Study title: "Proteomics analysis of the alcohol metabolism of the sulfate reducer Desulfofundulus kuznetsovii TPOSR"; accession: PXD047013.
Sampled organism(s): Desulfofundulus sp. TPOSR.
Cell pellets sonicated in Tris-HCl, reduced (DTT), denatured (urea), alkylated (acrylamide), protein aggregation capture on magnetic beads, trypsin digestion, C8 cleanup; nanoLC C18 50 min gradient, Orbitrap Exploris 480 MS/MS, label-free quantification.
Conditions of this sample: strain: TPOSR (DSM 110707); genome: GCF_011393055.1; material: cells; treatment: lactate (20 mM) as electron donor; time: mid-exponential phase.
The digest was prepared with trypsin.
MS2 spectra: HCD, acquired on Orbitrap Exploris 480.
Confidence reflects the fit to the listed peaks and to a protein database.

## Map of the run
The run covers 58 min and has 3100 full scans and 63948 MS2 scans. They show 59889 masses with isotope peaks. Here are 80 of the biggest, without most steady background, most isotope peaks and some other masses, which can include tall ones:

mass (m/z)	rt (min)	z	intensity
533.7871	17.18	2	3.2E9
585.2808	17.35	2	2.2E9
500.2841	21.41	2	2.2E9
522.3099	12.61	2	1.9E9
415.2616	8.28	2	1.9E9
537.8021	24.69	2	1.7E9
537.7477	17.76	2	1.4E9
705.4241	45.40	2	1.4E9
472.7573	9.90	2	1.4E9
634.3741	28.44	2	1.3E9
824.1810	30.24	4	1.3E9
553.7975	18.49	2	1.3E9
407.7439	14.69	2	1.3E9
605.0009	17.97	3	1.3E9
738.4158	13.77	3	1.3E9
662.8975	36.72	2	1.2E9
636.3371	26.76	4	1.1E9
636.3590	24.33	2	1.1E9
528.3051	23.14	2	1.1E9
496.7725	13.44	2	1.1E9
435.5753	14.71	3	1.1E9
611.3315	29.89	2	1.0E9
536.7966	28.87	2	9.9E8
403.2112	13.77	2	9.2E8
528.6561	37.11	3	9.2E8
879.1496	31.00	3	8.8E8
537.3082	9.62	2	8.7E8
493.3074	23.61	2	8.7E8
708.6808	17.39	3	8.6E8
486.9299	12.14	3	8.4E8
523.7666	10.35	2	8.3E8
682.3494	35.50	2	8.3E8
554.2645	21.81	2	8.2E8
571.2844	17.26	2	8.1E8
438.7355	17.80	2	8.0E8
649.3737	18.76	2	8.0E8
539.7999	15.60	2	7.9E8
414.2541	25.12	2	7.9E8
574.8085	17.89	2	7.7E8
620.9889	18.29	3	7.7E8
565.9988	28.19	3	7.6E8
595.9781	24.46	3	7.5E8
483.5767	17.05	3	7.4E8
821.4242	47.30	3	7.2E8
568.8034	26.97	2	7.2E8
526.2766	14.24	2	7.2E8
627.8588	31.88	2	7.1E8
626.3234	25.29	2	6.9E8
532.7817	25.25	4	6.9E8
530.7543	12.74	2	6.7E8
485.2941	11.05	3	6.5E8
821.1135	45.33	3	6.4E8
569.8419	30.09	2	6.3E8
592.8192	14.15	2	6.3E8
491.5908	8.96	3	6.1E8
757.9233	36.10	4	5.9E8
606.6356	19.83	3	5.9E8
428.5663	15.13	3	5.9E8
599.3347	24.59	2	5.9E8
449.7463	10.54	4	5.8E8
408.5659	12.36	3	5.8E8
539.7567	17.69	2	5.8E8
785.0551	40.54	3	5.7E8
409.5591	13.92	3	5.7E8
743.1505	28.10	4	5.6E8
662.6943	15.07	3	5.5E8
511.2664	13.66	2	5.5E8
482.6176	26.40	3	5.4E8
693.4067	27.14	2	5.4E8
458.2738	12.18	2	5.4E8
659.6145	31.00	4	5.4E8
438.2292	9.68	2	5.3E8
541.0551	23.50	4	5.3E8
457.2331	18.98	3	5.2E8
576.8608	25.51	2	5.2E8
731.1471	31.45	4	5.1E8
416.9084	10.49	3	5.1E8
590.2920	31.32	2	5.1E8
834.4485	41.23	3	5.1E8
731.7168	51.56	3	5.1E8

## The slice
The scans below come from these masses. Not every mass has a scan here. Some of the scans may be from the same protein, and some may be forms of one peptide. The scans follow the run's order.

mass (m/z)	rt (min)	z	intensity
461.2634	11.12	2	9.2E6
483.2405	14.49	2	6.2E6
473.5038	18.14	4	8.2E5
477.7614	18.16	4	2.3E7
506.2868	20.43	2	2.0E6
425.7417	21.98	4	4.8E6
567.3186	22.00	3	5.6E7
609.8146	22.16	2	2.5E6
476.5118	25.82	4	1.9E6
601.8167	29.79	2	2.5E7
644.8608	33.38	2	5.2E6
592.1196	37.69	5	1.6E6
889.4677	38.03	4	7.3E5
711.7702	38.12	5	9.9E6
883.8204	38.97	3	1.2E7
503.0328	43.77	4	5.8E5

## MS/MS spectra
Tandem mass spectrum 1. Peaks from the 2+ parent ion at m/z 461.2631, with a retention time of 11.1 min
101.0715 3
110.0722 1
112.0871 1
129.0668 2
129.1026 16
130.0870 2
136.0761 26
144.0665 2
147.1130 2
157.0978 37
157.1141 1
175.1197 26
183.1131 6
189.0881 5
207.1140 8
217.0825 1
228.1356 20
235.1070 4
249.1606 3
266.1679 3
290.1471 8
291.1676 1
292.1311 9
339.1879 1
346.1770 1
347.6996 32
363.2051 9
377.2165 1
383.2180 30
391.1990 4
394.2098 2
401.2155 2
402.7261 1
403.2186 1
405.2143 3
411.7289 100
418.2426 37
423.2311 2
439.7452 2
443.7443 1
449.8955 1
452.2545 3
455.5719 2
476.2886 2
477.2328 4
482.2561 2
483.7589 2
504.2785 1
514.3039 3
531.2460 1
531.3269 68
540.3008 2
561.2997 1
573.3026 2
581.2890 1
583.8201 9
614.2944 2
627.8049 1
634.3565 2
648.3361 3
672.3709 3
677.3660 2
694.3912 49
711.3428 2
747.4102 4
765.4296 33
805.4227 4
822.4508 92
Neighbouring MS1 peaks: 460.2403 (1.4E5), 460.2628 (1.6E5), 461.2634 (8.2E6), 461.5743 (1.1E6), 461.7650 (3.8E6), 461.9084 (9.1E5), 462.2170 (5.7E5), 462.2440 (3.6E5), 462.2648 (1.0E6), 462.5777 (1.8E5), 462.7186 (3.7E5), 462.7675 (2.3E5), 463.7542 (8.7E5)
Fragment assignments: y7(2+) = 411.7289 | y7 = 822.4508 | y4 = 531.3269 | y5 = 694.3912 | y3 = 418.2426 | b2 = 157.0978 | y6 = 765.4296 | y5(2+) = 347.6996 | y6(2+) = 383.2180 | imm(Y) = 136.0761 | y1 = 175.1197 | b3 = 228.1356 | a2 = 129.1026 | a4 = 363.2051 | internal GAY = 292.1311 | y2 = 290.1471 | internal AY-CO = 207.1140 | internal AY = 235.1070 | b4 = 391.1990 | y7-NH3 = 805.4227 | b7 = 747.4102 | internal GAYL = 405.2143 | y4(2+) = 266.1679 | precursor-H2O(2+) = 452.2545 | internal GA-CO = 101.0715 | y4-NH3 = 514.3039 | internal GA = 129.0668 | y3-NH3 = 401.2155 | a5 = 476.2886 | y5-NH3 = 677.3660 | imm(R-NH3) = 112.0871 | b5 = 504.2785 | y7-H2O(2+) = 402.7261 | y7-NH3(2+) = 403.2186 | y5-NH3(2+) = 339.1879
Call: VGAYLKDR
Confidence: 99%
Looks chimeric with: DTSLRVPHGESGK (3+, m/z 461.57): y1 = 147.1130 | b2 = 217.0825 | y3 = 291.1676 | y5 = 477.2328 | b5 = 573.3026 | y6 = 614.2944 | b6 = 672.3709 | y7 = 711.3428

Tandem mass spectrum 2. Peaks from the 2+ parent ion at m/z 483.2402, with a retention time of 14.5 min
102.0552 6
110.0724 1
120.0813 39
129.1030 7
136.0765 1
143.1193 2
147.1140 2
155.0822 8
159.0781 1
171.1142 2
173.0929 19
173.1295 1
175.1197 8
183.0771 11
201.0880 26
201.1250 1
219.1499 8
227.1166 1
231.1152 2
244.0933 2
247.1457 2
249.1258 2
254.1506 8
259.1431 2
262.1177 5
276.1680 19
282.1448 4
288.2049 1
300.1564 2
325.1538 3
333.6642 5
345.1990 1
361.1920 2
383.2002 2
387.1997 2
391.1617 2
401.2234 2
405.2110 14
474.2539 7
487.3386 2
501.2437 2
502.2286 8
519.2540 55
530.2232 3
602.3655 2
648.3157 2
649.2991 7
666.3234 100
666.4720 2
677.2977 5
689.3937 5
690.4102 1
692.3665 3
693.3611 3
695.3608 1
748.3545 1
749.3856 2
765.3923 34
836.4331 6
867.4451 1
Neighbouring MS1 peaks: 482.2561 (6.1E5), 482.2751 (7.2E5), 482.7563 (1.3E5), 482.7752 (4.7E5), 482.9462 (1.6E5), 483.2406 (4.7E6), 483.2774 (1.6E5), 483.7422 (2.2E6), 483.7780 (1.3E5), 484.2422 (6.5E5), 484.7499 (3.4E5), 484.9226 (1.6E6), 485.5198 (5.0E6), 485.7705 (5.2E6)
Fragment assignments: y5 = 666.3234 | y4 = 519.2540 | imm(F) = 120.0813 | y6 = 765.3923 | b2 = 201.0880 | y2 = 276.1680 | a2 = 173.0929 | y3 = 405.2110 | b2-H2O = 183.0771 | y1 = 175.1197 | y4-NH3 = 502.2286 | internal VF-CO = 219.1499 | y5-NH3 = 649.2991 | y7 = 836.4331 | a1 = 102.0552 | y5(2+) = 333.6642 | internal FN = 262.1177 | b3-H2O = 282.1448 | y5-NH3(2+) = 325.1538 | internal AV-CO = 143.1193 | b3 = 300.1564 | internal VF = 247.1457 | y2-NH3 = 259.1431 | internal FNE = 391.1617 | internal NE = 244.0933 | y6(2+) = 383.2002 | internal AV = 171.1142 | y4-H2O = 501.2437 | y5-H2O = 648.3157 | y3-H2O = 387.1997
Call: EAVFNETR
Confidence: 99%

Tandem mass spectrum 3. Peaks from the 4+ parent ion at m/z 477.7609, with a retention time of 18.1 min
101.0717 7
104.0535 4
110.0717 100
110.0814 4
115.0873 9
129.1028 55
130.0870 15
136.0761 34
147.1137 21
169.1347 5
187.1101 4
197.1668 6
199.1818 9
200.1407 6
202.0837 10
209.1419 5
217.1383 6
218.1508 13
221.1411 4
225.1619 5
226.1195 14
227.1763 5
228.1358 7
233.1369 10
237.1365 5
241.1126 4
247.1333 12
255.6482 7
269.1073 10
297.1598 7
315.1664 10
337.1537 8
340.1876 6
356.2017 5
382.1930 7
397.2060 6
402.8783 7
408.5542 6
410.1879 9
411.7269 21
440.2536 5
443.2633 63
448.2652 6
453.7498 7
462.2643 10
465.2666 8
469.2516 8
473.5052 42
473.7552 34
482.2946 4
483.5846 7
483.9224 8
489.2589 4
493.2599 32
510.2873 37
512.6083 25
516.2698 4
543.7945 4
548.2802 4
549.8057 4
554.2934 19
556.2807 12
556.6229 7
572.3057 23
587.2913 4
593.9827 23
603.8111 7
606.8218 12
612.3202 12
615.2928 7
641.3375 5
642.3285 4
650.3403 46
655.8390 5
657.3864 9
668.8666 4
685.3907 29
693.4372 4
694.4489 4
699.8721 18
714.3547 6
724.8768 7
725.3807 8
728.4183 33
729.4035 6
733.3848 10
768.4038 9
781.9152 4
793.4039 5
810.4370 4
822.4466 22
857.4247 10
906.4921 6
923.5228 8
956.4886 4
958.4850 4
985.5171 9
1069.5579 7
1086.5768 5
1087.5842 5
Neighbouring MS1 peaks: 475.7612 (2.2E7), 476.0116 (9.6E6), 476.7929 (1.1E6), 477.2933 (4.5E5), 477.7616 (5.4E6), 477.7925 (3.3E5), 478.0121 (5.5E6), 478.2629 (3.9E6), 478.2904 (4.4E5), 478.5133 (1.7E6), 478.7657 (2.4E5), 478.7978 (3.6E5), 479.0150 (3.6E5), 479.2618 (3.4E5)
Fragment assignments: imm(H) = 110.0717 | y4 = 443.2633 | y1-H2O = 129.1028 | y11(2+) = 650.3403 | precursor-NH3(4+) = 473.5052 | b4 = 510.2873 | precursor-NH3(4+)+i = 473.7552 | imm(Y) = 136.0761 | y8(2+) = 493.2599 | y6 = 685.3907 | y13(3+) = 512.6083 | y5 = 572.3057 | y15(3+) = 593.9827 | y7 = 822.4466 | y1 = 147.1137 | y7(2+) = 411.7269 | y5-H2O = 554.2934 | y12(2+) = 699.8721 | y1-NH3 = 130.0870 | internal PQ = 226.1195 | y2 = 218.1508 | b10(2+) = 612.3202 | y10(2+) = 606.8218 | y14(3+) = 556.2807 | b4-NH3(2+) = 247.1333 | internal SN = 202.0837 | b8(2+) = 462.2643 | b12(2+) = 733.3848 | internal MH = 269.1073 | internal SNL = 315.1664 | y8 = 985.5171 | y13(2+) = 768.4038 | b8 = 923.5228 | b12-NH3(2+)+i = 725.3807 | b10-NH3(2+) = 603.8111 | b4(2+) = 255.6482 | b12-NH3(2+) = 724.8768 | b9-NH3 = 1069.5579 | internal LMH = 382.1930 | imm(Q) = 101.0717 | internal NL = 228.1358 | b8-NH3(2+) = 453.7498 | b10(3+) = 408.5542 | b6-NH3(2+) = 340.1876 | y2-H2O = 200.1407 | b8-NH3 = 906.4921 | b7-NH3(2+) = 397.2060 | b2-NH3 = 225.1619 | y11-H2O(2+) = 641.3375 | internal HV-CO = 209.1419 | b9+i = 1087.5842 | b3-NH3 = 356.2017 | b9 = 1086.5768 | b7-NH3 = 793.4039 | internal HV = 237.1365 | b12(3+) = 489.2589 | b13(2+) = 781.9152 | b11(2+) = 668.8666 | internal VS = 187.1101 | b7 = 810.4370 | y9(2+) = 549.8057 | b9(2+) = 543.7945 | internal MH-CO = 241.1126 | imm(M) = 104.0535 | a4 = 482.2946
Call: KLMHVSNLYHIEPQAK
Confidence: 99%

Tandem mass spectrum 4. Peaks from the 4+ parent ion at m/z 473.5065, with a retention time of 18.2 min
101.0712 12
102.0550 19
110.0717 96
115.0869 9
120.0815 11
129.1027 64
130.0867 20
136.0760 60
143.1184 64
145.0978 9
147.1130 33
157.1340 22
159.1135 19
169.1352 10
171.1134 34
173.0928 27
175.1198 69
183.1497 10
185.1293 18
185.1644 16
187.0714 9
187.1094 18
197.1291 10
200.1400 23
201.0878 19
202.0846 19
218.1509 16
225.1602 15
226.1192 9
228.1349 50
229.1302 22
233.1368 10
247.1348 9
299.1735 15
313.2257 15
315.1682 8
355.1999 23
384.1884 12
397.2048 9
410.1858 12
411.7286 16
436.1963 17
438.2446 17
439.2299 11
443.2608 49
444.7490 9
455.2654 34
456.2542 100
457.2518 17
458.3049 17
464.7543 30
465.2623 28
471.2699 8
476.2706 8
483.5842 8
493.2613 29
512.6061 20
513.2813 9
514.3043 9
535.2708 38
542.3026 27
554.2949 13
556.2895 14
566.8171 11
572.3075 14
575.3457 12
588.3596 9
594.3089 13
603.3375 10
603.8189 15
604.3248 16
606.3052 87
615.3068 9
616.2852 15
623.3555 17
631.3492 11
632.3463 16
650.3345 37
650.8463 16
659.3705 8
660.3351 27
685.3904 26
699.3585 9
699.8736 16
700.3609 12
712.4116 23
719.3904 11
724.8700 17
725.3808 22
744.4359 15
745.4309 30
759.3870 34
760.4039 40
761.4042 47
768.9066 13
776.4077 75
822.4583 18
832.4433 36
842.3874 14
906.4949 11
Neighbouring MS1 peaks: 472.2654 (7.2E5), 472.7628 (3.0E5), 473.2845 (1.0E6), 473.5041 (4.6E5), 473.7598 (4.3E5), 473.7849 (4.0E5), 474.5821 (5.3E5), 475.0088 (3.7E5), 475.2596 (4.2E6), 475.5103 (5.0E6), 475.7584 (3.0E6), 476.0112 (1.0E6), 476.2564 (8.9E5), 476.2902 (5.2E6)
Fragment assignments: none made
Call: unidentified

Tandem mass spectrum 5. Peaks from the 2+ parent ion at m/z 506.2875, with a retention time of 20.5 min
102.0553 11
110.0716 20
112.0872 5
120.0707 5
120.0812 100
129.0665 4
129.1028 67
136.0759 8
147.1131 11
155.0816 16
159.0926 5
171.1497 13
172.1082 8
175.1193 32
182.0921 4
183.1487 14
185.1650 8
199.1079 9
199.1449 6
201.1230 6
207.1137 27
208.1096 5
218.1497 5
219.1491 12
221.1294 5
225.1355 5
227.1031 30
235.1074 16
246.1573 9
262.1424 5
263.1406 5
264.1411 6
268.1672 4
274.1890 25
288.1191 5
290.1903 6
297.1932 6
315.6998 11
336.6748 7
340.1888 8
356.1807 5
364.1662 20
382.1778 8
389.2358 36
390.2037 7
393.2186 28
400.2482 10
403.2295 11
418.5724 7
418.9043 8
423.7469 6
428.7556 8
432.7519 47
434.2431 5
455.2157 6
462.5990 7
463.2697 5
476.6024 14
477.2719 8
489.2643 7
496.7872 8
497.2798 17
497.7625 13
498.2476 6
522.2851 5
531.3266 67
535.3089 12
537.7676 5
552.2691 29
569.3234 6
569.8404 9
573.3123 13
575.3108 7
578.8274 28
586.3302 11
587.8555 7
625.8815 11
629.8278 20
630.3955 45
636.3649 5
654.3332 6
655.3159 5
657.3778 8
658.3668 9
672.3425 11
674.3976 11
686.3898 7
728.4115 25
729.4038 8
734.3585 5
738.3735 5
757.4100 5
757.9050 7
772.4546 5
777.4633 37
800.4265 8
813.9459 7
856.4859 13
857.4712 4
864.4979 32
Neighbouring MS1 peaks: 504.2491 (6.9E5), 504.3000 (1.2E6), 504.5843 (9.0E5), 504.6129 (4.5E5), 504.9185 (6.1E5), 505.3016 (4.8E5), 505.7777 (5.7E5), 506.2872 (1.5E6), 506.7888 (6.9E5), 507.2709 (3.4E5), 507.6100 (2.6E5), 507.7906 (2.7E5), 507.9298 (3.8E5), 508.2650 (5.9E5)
Fragment assignments: imm(F) = 120.0812 | y4 = 531.3266 | y7(2+) = 432.7519 | y5 = 630.3955 | y6 = 777.4633 | y6(2+) = 389.2358 | y1 = 175.1193 | y7 = 864.4979 | a2 = 207.1137 | y2 = 274.1890 | b3-H2O = 364.1662 | precursor-H2O(2+) = 497.2798 | b2 = 235.1074 | y3 = 403.2295 | y5(2+) = 315.6998 | imm(E) = 102.0553 | b3 = 382.1778 | y7-H2O(2+) = 423.7469 | imm(R-NH3) = 112.0872
Call: FSFVKEVR
Confidence: 99%

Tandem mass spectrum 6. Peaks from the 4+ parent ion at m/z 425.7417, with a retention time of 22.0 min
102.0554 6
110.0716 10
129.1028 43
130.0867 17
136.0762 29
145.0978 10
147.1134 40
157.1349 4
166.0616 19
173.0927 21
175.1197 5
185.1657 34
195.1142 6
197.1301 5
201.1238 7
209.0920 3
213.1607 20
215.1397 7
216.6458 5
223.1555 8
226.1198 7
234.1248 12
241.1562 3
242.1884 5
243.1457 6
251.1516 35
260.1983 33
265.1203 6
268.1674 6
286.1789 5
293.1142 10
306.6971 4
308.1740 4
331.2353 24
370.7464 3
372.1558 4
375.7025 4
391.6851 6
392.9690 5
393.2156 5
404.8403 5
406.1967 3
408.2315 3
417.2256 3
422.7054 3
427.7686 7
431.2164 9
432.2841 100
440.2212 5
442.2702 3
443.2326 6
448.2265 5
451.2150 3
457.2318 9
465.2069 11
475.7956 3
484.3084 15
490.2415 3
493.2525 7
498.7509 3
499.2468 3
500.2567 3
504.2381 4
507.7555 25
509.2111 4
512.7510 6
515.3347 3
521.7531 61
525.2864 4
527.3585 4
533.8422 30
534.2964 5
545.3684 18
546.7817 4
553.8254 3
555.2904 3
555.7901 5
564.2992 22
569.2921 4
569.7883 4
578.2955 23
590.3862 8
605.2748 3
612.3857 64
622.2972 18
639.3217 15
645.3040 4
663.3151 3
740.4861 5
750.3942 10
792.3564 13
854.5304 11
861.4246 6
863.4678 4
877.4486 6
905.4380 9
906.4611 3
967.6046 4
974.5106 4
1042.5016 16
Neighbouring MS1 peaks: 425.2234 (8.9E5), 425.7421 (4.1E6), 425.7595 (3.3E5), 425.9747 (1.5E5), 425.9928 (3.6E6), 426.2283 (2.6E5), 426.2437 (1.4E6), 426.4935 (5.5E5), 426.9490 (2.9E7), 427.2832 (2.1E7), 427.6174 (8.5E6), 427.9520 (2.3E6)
Fragment assignments: y4 = 432.2841 | b9(2+) = 521.7531 | y1-H2O = 129.1028 | y1 = 147.1134 | b2 = 251.1516 | y2 = 260.1983 | imm(Y) = 136.0762 | y3 = 331.2353 | b10(2+) = 578.2955 | internal TA = 173.0927 | y5 = 545.3684 | b6 = 622.2972 | y1-NH3 = 130.0867 | b9 = 1042.5016 | imm(H) = 110.0716 | internal TA-CO = 145.0978 | internal YE = 293.1142 | b7 = 750.3942 | b8(2+) = 457.2318 | a2 = 223.1555 | internal IT = 215.1397 | b5 = 493.2525 | imm(E) = 102.0554 | b9-H2O(2+) = 512.7510 | internal ITA-H2O = 268.1674 | internal YE-CO = 265.1203 | y2-H2O = 242.1884 | internal KYEI = 534.2964 | b8-H2O(2+) = 448.2265 | internal ITA = 286.1789 | y4(2+) = 216.6458 | internal IT-H2O = 197.1301 | b3 = 308.1740 | b10-NH3(2+) = 569.7883 | internal GGQE = 372.1558 | b7(2+) = 375.7025 | b10-H2O(2+) = 569.2921 | y5-H2O = 527.3585 | internal YEI = 406.1967 | b6-NH3 = 605.2748
Call: IHGGQEKYEIITALK
Confidence: 99%

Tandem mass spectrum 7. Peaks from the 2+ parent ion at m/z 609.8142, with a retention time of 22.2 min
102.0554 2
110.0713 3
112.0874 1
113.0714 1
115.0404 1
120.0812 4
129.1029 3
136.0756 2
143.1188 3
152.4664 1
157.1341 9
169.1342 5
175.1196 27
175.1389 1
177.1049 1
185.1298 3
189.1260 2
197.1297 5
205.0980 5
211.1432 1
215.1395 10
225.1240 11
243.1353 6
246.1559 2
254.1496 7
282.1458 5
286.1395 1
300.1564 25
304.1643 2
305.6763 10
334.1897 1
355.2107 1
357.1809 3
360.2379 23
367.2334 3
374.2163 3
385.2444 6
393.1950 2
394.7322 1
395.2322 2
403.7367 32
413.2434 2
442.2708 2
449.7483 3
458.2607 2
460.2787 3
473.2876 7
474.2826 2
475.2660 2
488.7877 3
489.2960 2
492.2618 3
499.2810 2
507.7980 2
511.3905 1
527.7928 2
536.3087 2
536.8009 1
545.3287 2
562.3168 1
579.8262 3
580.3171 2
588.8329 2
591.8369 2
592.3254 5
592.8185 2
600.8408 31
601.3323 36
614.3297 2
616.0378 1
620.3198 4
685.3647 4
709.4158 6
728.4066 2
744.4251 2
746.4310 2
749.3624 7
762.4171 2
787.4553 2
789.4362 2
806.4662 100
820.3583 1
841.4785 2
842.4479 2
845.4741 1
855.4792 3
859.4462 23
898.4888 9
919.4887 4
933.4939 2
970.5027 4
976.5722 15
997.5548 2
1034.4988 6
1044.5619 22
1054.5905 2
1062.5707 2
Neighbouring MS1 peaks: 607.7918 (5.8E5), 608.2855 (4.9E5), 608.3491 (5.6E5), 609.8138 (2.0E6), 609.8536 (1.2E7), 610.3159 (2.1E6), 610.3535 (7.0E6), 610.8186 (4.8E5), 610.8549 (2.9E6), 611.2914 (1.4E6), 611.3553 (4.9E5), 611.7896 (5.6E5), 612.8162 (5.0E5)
Fragment assignments: y1 = 175.1196 | b3 = 300.1564 | a2 = 157.1341 | y6 = 749.3624 | y9 = 1034.4988 | b3-H2O = 282.1458 | y6-CH4SO = 685.3647 | y5 = 620.3198 | y9-CH4SO = 970.5027 | y4 = 492.2618 | b4 = 357.1809 | b2 = 185.1298 | y2 = 246.1559 | imm(E) = 102.0554 | y3 = 393.1950 | imm(R-NH3) = 112.0874
Call: ALDGLEQVM[+15.9949]AR
Confidence: 99%
Looks chimeric with: ELGLPVHVQAR (2+, m/z 609.85): b2 = 243.1353 | y3 = 374.2163 | b4 = 413.2434 | y4 = 473.2876 | y6 = 709.4158 | y7 = 806.4662 | y9 = 976.5722

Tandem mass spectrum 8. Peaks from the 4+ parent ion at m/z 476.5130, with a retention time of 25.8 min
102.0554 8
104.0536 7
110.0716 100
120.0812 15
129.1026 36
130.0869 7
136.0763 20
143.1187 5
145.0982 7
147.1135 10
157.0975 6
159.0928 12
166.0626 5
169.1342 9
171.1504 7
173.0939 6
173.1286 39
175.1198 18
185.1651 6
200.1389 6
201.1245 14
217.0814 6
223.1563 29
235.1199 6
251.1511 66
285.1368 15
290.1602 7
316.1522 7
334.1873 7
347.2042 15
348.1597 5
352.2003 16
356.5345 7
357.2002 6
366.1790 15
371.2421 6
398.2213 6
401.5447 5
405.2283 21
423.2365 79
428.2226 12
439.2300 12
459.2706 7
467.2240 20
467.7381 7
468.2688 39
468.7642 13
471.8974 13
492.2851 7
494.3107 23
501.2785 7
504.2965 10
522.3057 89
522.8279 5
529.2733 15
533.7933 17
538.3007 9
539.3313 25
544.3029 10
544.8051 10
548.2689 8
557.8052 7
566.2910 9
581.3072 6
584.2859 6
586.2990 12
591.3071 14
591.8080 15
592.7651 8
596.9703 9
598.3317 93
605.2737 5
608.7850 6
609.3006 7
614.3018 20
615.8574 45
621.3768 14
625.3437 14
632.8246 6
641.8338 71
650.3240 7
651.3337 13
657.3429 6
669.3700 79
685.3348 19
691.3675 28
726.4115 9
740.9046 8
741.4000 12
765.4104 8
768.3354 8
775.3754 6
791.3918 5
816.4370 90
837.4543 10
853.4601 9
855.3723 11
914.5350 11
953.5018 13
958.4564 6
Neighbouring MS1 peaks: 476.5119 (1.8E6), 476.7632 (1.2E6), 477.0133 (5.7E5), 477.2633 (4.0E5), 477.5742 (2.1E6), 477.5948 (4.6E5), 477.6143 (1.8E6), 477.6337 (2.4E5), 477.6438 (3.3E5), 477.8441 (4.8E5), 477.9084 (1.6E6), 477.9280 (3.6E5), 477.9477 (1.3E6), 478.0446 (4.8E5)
Fragment assignments: imm(H) = 110.0716 | y6 = 598.3317 | y8 = 816.4370 | b5 = 522.3057 | y7 = 669.3700 | b4 = 423.2365 | y12(2+) = 641.8338 | b2 = 251.1511 | internal VT-CO = 173.1286 | a2 = 223.1563 | y13(2+) = 691.3675 | a5 = 494.3107 | b4-H2O = 405.2283 | internal TDLH = 467.2240 | y1 = 175.1198 | y10(2+) = 533.7933 | b3 = 352.2003 | internal DLH = 366.1790 | imm(F) = 120.0812 | internal HF = 285.1368 | y11(2+)+i = 591.8080 | y3 = 347.2042 | internal VT = 201.1245 | b6 = 621.3768 | y11(2+) = 591.3071 | y9 = 953.5018 | y12(3+) = 428.2226 | y14(2+)+i = 741.4000 | b5-H2O = 504.2965 | b10(2+)+i = 544.8051 | b10(2+) = 544.3029 | b8 = 837.4543 | y14(2+) = 740.9046 | b3-H2O = 334.1873 | internal TA-CO = 145.0982 | y5 = 501.2785 | internal VTD = 316.1522 | y12-H2O(2+) = 632.8246 | y6-NH3 = 581.3072 | internal TA = 173.0939 | internal LHF = 398.2213 | internal TD = 217.0814
Call: HLTAVVTDLHFAPT[-18.0106]ATAR
Confidence: 85%

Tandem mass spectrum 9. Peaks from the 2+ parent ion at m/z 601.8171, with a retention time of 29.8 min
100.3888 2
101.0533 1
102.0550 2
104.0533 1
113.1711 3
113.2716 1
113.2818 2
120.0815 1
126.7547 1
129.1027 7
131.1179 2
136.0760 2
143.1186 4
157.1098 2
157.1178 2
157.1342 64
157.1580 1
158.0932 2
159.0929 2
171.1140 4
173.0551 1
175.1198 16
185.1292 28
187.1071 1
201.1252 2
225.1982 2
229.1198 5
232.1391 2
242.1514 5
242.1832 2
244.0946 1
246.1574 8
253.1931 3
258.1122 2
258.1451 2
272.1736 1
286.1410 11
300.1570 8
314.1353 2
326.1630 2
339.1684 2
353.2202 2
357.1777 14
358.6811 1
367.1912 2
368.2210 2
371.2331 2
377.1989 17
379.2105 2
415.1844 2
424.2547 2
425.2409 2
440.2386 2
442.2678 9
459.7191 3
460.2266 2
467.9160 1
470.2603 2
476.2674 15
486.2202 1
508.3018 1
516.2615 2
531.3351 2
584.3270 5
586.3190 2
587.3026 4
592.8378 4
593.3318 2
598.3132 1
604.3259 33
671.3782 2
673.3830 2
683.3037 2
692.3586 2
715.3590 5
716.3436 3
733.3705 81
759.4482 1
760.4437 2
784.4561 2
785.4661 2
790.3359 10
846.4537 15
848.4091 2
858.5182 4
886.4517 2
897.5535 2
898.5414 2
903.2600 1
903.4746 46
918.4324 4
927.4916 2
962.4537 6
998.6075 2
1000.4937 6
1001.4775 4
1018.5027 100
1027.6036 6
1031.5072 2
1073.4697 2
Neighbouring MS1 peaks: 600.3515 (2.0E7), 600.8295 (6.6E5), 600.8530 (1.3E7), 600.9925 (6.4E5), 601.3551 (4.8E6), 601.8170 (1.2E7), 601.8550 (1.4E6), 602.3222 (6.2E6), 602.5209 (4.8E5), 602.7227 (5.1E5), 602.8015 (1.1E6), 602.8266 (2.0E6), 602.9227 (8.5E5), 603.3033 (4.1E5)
Against scan 7, the neutral mass is about 15.99 Da lighter. The peaks in common include that scan's b2, b3, b4, y1 and y2. Shifted by that mass: scan 7's y3 to 377.1989, y4 to 476.2674, y5 to 604.3259, y6 to 733.3705, y9 to 1018.5027.
Fragment assignments: y9 = 1018.5027 | y6 = 733.3705 | a2 = 157.1342 | y8 = 903.4746 | y5 = 604.3259 | b2 = 185.1292 | y3 = 377.1989 | y1 = 175.1198 | y7 = 846.4537 | y4 = 476.2674 | b4 = 357.1777 | internal LDG = 286.1410 | a5 = 442.2678 | b3 = 300.1570 | y2 = 246.1574 | y9-H2O = 1000.4937 | y6-H2O = 715.3590 | internal LD = 229.1198 | y9-NH3 = 1001.4775 | internal GL = 171.1140 | y5-NH3 = 587.3026 | internal GL-CO = 143.1186 | y6-NH3 = 716.3436 | internal LD-CO = 201.1252 | b5 = 470.2603 | b4-H2O = 339.1684 | internal DGLE = 415.1844 | y6(2+) = 367.1912 | y1-H2O = 157.1098 | imm(E) = 102.0550 | y8-NH3 = 886.4517 | y1-NH3 = 158.0932 | imm(M) = 104.0533 | internal DG = 173.0551
Call: ALDGLEQVMAR
Confidence: 99%

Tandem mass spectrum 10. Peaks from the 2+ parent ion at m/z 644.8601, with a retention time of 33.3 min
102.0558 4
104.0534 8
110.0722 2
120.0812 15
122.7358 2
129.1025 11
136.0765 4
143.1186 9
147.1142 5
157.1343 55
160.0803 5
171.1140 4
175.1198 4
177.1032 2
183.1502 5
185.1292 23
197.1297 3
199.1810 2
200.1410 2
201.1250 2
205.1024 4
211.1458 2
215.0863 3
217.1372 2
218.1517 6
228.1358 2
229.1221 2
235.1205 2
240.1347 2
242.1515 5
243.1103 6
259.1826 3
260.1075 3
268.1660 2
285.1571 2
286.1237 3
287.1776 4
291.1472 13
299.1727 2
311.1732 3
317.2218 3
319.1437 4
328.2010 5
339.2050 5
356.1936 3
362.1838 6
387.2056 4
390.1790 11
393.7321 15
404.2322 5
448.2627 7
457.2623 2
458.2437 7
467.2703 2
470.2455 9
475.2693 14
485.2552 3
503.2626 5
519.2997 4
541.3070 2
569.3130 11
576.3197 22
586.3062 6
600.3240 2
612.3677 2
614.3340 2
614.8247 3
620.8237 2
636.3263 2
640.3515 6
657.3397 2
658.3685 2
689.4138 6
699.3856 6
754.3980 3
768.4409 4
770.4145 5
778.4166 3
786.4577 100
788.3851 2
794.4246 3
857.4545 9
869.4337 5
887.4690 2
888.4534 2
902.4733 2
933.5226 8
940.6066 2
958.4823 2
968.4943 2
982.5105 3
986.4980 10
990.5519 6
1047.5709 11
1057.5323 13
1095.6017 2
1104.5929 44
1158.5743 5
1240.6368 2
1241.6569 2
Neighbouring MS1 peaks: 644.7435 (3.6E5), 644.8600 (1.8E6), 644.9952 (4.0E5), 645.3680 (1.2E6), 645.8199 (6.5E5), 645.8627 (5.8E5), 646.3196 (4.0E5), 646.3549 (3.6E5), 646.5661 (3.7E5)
Fragment assignments: y8 = 786.4577 | a2 = 157.1343 | y12 = 1104.5929 | b2 = 185.1292 | y6 = 576.3197 | imm(F) = 120.0812 | y8(2+) = 393.7321 | a6 = 475.2693 | internal PIGAMV = 569.3130 | y11 = 1047.5709 | y1-H2O = 129.1025 | internal PIGAM = 470.2455 | internal LG-CO = 143.1186 | y9 = 933.5226 | imm(M) = 104.0534 | y4 = 448.2627 | y7 = 689.4138 | y10 = 990.5519 | y2 = 218.1517 | b3 = 242.1515 | b6 = 503.2626 | internal PIGA = 339.2050 | y1 = 147.1142 | internal PI-CO = 183.1502 | b9 = 770.4145 | a5 = 328.2010 | internal GGGF = 319.1437 | internal LG = 171.1140 | y5 = 519.2997 | b5 = 356.1936 | y3 = 317.2218 | internal GAM = 260.1075 | b6-H2O = 485.2552 | internal PIG = 268.1660 | b7 = 600.3240 | y9(2+) = 467.2703 | y2-NH3 = 201.1250 | internal PI = 211.1458 | b4 = 299.1727 | internal LGG = 228.1358 | y2-H2O = 200.1410 | internal LGGG = 285.1571
Call: ALGGGFPIGAMVAK
Confidence: 99%

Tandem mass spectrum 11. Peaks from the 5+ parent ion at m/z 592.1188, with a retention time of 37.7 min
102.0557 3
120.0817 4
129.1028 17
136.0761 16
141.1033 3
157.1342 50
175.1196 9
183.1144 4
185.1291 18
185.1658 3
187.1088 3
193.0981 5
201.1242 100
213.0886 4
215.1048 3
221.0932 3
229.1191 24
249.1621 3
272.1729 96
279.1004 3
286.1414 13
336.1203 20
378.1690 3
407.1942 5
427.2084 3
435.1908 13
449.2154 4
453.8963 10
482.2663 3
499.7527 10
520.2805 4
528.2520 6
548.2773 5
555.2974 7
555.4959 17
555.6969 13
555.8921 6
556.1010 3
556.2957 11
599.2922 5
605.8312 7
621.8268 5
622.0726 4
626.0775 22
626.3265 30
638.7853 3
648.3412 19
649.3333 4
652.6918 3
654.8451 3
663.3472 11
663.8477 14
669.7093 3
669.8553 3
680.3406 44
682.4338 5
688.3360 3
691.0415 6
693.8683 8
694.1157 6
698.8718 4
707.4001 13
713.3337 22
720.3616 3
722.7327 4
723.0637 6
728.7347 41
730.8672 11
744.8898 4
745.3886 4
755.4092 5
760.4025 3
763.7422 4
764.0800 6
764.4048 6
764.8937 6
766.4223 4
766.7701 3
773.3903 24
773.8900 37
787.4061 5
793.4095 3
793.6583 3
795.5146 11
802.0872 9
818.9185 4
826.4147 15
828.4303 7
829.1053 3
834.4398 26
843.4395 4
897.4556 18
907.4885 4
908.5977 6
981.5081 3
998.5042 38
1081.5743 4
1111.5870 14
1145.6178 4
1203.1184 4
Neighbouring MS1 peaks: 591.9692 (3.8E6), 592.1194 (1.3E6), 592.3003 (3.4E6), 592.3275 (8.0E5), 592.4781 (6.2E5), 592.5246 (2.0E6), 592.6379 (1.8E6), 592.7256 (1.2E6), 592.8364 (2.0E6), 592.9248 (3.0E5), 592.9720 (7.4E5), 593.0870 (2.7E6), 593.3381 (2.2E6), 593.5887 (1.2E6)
Fragment assignments: none made
Call: no confident match
Some peaks fit a peptide that may have been co-isolated: DLGYDVITAINATHDR (3+, m/z 591.97): y1 = 175.1196 | b2 = 229.1191 | b3 = 286.1414 | y4 = 528.2520 | y5 = 599.2922 | y6 = 713.3337 | y7 = 826.4147 | y8 = 897.4556 | y9 = 998.5042 | y10 = 1111.5870

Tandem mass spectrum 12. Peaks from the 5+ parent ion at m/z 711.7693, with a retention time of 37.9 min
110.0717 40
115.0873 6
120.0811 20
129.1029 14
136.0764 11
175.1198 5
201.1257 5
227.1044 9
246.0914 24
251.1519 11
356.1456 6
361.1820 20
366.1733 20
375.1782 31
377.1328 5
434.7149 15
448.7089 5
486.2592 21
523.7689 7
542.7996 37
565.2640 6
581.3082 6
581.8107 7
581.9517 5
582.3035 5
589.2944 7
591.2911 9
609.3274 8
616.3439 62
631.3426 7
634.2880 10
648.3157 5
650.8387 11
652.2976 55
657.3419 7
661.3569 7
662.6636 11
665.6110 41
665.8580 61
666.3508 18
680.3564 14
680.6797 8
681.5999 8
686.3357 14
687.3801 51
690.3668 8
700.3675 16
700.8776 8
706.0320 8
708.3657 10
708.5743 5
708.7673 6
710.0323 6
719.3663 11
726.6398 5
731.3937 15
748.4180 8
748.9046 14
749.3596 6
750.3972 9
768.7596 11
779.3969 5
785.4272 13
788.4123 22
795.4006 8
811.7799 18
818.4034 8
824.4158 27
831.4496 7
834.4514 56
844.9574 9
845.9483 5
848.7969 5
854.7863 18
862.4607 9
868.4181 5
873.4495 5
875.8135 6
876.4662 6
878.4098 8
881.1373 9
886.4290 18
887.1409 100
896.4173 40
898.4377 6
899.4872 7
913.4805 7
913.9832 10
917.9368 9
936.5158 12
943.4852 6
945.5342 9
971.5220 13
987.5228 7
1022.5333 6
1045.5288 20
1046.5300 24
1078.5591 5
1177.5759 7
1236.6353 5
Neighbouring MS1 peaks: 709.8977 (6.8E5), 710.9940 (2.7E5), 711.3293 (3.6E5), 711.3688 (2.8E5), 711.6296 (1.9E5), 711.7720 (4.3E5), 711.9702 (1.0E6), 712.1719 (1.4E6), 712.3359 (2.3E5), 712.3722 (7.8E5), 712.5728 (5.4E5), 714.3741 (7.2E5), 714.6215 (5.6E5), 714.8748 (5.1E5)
Fragment assignments: y24(3+) = 887.1409 | y6 = 616.3439 | y8 = 834.4514 | b6 = 652.2976 | y7 = 687.3801 | imm(H) = 110.0717 | b8 = 896.4173 | y10(2+) = 542.7996 | b7(2+) = 375.1782 | b22(3+) = 824.4158 | b28(3+) = 1046.5300 | y9(2+) = 486.2592 | imm(F) = 120.0811 | b7-H2O(2+) = 366.1733 | y23(3+) = 854.7863 | y22(3+) = 811.7799 | b15(2+) = 886.4290 | y13(2+) = 700.3675 | b18(3+) = 686.3357 | y15(2+) = 785.4272 | internal HL = 251.1519 | imm(Y) = 136.0764 | y12(2+) = 650.8387 | b17(3+) = 662.6636 | y21(3+) = 768.7596 | b19(3+) = 719.3663 | b6-H2O = 634.2880 | precursor-NH3(5+) = 708.3657 | b15(3+) = 591.2911 | internal PE = 227.1044 | b8-H2O = 878.4098 | internal PEE = 356.1456 | b5 = 565.2640 | b8(2+) = 448.7089 | a8 = 868.4181 | internal VT = 201.1257 | y1 = 175.1198 | b19(2+) = 1078.5591
Call: TGDKYSPFPEEINRHLTAVVTDLHFAPTATAR
Confidence: 99%

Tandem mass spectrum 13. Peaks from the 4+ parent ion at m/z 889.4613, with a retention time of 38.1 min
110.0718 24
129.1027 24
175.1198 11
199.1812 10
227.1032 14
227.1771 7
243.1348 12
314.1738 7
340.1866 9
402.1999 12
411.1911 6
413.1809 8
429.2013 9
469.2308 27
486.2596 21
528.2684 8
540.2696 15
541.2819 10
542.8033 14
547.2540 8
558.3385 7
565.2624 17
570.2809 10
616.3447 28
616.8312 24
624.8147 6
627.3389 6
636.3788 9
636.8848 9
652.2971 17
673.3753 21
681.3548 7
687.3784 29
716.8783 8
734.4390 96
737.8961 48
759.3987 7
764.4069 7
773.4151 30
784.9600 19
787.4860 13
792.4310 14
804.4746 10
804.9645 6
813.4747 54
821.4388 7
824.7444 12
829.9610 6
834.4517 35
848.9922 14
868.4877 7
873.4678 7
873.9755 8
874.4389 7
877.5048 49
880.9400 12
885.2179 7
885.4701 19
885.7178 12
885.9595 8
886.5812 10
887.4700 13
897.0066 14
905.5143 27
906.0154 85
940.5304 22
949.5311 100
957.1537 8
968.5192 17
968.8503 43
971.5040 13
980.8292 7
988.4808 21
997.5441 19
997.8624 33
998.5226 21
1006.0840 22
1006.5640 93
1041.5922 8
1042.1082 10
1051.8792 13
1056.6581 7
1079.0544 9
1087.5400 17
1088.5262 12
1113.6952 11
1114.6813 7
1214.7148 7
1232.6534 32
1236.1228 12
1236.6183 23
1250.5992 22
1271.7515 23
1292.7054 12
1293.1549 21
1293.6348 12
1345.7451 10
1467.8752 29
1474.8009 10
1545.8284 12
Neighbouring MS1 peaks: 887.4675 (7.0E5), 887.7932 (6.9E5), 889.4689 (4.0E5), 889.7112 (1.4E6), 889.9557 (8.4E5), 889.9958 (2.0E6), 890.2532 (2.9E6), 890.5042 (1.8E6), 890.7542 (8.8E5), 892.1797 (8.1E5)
Same neutral mass as scan 12, at another charge and at about the same time. Recurring here: scan 12's b5, b6, y1, y6, y7, y8, y9(2+) and y10(2+).
Fragment assignments: y26(3+)+i = 968.8503 | y8 = 834.4517 | y7 = 687.3784 | y6 = 616.3447 | imm(H) = 110.0718 | b22(2+)+i = 1236.6183 | y9(2+) = 486.2596 | b6 = 652.2971 | y26(3+) = 968.5192 | b5 = 565.2624 | y10(2+) = 542.8033 | y9 = 971.5040 | y28(3+) = 1051.8792 | b22(2+) = 1236.1228 | b4 = 402.1999 | y1 = 175.1198 | b5-H2O = 547.2540
Call: TGDKYSPFPEEINRHLTAVVTDLHFAPTATAR
Confidence: 90%
Looks chimeric with: LIAEVHEITPELEALSGGAGTPVGTGGIVTKLQAAR (4+, m/z 889.74): b2 = 227.1771 | y5 = 558.3385 | y7 = 787.4860 | b7 = 792.4310 | b8 = 905.5143 | b9 = 1006.5640 | y10 = 1056.6581 | b11 = 1232.6534 | y13 = 1271.7515 | b12 = 1345.7451 | y15 = 1467.8752 | b14 = 1545.8284

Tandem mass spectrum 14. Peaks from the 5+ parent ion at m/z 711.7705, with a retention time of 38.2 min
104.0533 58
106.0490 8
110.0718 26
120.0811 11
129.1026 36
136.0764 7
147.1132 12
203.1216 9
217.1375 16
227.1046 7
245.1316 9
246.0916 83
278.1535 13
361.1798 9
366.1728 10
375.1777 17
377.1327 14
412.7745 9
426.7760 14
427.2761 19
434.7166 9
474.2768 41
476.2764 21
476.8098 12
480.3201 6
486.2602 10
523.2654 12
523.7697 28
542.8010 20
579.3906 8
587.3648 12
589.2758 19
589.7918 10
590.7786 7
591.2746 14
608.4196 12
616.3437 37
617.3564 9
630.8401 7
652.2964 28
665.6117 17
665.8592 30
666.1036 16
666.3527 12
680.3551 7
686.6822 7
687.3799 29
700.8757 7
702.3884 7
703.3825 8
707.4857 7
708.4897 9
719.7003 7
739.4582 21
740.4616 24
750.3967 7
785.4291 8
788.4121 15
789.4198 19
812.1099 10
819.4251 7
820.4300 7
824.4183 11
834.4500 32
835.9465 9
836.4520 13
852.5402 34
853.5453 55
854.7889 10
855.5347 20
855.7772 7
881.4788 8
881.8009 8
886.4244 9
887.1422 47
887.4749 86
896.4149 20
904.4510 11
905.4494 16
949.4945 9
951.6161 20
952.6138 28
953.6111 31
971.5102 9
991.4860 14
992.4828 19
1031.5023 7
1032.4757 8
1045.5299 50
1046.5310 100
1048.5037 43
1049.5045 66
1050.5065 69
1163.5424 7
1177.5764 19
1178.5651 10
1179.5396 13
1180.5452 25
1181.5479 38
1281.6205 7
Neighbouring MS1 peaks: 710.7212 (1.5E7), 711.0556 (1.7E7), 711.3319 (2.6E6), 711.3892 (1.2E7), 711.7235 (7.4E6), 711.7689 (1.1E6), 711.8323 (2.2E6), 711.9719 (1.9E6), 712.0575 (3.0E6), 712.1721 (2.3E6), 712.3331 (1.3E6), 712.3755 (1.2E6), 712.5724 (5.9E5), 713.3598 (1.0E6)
The same neutral mass as scan 13, at another charge and at about the same time. Shared peaks include scan 13's b6, y6, y7, y8, y9, y9(2+) and y10(2+).
Fragment assignments: b28(3+) = 1046.5310 | y24(3+)+i = 887.4749 | y24(3+) = 887.1422 | y6 = 616.3437 | y8 = 834.4500 | y7 = 687.3799 | b6 = 652.2964 | imm(H) = 110.0718 | b8 = 896.4149 | y10(2+) = 542.8010 | b7(2+) = 375.1777 | y16(2+)+i = 836.4520 | imm(F) = 120.0811 | b22(3+) = 824.4183 | y9(2+) = 486.2602 | y23(3+) = 854.7889 | b7-H2O(2+) = 366.1728 | y16(2+) = 835.9465 | y9 = 971.5102 | b15(2+) = 886.4244 | y15(2+) = 785.4291 | imm(Y) = 136.0764
Call: TGDKYSPFPEEINRHLTAVVTDLHFAPTATAR
Confidence: 90%

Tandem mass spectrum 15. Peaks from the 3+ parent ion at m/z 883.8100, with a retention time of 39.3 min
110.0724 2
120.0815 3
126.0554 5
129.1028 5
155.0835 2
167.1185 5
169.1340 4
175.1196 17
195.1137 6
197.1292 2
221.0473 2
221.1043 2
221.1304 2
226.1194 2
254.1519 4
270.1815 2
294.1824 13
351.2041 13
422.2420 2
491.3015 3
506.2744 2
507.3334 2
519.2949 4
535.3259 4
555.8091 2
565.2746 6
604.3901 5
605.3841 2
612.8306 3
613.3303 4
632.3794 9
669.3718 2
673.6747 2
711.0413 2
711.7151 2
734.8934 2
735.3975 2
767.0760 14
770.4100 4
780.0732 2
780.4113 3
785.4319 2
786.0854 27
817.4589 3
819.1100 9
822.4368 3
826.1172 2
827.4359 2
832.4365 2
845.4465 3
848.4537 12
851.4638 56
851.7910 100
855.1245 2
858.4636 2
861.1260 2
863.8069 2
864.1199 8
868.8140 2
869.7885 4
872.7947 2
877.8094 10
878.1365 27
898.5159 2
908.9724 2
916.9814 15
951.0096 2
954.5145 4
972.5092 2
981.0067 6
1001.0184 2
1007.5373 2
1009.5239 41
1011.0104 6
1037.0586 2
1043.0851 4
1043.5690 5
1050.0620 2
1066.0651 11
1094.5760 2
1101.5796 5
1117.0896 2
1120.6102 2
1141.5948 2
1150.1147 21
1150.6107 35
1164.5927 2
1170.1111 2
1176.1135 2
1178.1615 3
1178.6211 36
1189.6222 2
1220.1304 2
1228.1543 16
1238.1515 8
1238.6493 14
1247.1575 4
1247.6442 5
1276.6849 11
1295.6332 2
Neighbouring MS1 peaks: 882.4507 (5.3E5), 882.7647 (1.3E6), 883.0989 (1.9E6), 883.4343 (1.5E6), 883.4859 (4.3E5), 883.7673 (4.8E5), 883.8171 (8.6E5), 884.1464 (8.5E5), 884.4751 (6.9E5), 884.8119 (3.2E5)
Fragment assignments: precursor-NH3(3+)+i = 878.1365 | y2 = 294.1824 | y3 = 351.2041 | precursor-NH3(3+) = 877.8094 | y6 = 632.3794 | y1-H2O = 129.1028 | y5 = 519.2949 | b16(2+) = 822.4368 | y15-NH3(2+) = 845.4465 | imm(F) = 120.0815 | b2-H2O = 197.1292 | y16-H2O(2+) = 908.9724 | y4 = 422.2420
Call: TLAAITATAQPKYQQGFEPLPAGFK selected as M+1
Confidence: 45%
Alternative assignments: TLAAITATAQPKYQ[+0.9840]QGFEPLPAGFK (5%); TLAAITATAQPKYQQ[+0.9840]GFEPLPAGFK (5%)

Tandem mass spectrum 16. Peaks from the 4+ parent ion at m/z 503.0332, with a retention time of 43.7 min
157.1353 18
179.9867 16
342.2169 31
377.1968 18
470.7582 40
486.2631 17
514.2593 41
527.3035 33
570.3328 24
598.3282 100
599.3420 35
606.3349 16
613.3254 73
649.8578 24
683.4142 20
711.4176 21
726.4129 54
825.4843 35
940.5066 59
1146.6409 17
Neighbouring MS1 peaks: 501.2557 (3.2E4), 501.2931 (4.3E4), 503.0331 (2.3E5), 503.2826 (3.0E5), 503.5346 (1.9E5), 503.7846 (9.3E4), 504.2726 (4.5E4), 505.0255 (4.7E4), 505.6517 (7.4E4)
Fragment assignments: b5 = 598.3282 | y5 = 613.3254 | y8 = 940.5066 | y6 = 726.4129 | y4 = 514.2593 | y8(2+) = 470.7582 | y7 = 825.4843 | y9(2+) = 527.3035 | y12(2+) = 649.8578 | b6 = 711.4176 | y3 = 377.1968 | a2 = 157.1353 | y11(2+) = 606.3349
Call: AIREQISSALDVIVHMAR
Confidence: 99%

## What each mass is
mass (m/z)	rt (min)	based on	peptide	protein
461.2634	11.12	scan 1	VGAYLKDR	argD
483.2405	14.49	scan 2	EAVFNETR	UDP-N-acetylglucosamine 2-epimerase (non-hydrolyzing) (A0A1M6HN96)
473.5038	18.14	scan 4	not assigned	-
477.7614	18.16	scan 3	KLMHVSNLYHIEPQAK	argD
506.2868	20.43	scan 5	FSFVKEVR	argD
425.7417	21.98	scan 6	IHGGQEKYEIITALK	argD
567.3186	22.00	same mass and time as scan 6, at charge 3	IHGGQEKYEIITALK	argD
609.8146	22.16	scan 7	ALDGLEQVM[+15.9949]AR	UDP-N-acetylglucosamine 2-epimerase (non-hydrolyzing) (A0A1M6HN96)
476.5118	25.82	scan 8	HLTAVVTDLHFAPT[-18.0106]ATAR	UDP-N-acetylglucosamine 2-epimerase (non-hydrolyzing) (A0A1M6HN96)
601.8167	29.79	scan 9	ALDGLEQVMAR	UDP-N-acetylglucosamine 2-epimerase (non-hydrolyzing) (A0A1M6HN96)
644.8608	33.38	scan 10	ALGGGFPIGAMVAK	argD
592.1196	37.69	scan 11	not assigned	-
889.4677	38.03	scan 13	TGDKYSPFPEEINRHLTAVVTDLHFAPTATAR	UDP-N-acetylglucosamine 2-epimerase (non-hydrolyzing) (A0A1M6HN96)
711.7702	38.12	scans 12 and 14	TGDKYSPFPEEINRHLTAVVTDLHFAPTATAR	UDP-N-acetylglucosamine 2-epimerase (non-hydrolyzing) (A0A1M6HN96)
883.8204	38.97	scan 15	TLAAITATAQPKYQQGFEPLPAGFK selected as M+1 (only a guess)	a variant or close relative of argD, if the peptide is right
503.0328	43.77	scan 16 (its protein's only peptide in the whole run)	AIREQISSALDVIVHMAR	Type II/IV secretion system protein (A0A1M6AE69) (rests on one peptide)

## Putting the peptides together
- Scans 1, 3, 5, 6 and 10: 5 peptides of Acetylornithine aminotransferase (argD, A0A1M6J1T1, Desulfofundulus thermosubterraneus). These scans cover residues 70-85, 122-136, 253-266, 311-318 and 326-333 of its 398 residues. Scan 15 may belong here too.
- Scans 2, 7, 8, 9, 12, 13 and 14: 4 peptides of UDP-N-acetylglucosamine 2-epimerase (non-hydrolyzing) (SAMN02745219_02058, A0A1M6HN96, Desulfofundulus thermosubterraneus). These scans cover residues 76-86, 124-155 and 327-334 of its 381 residues.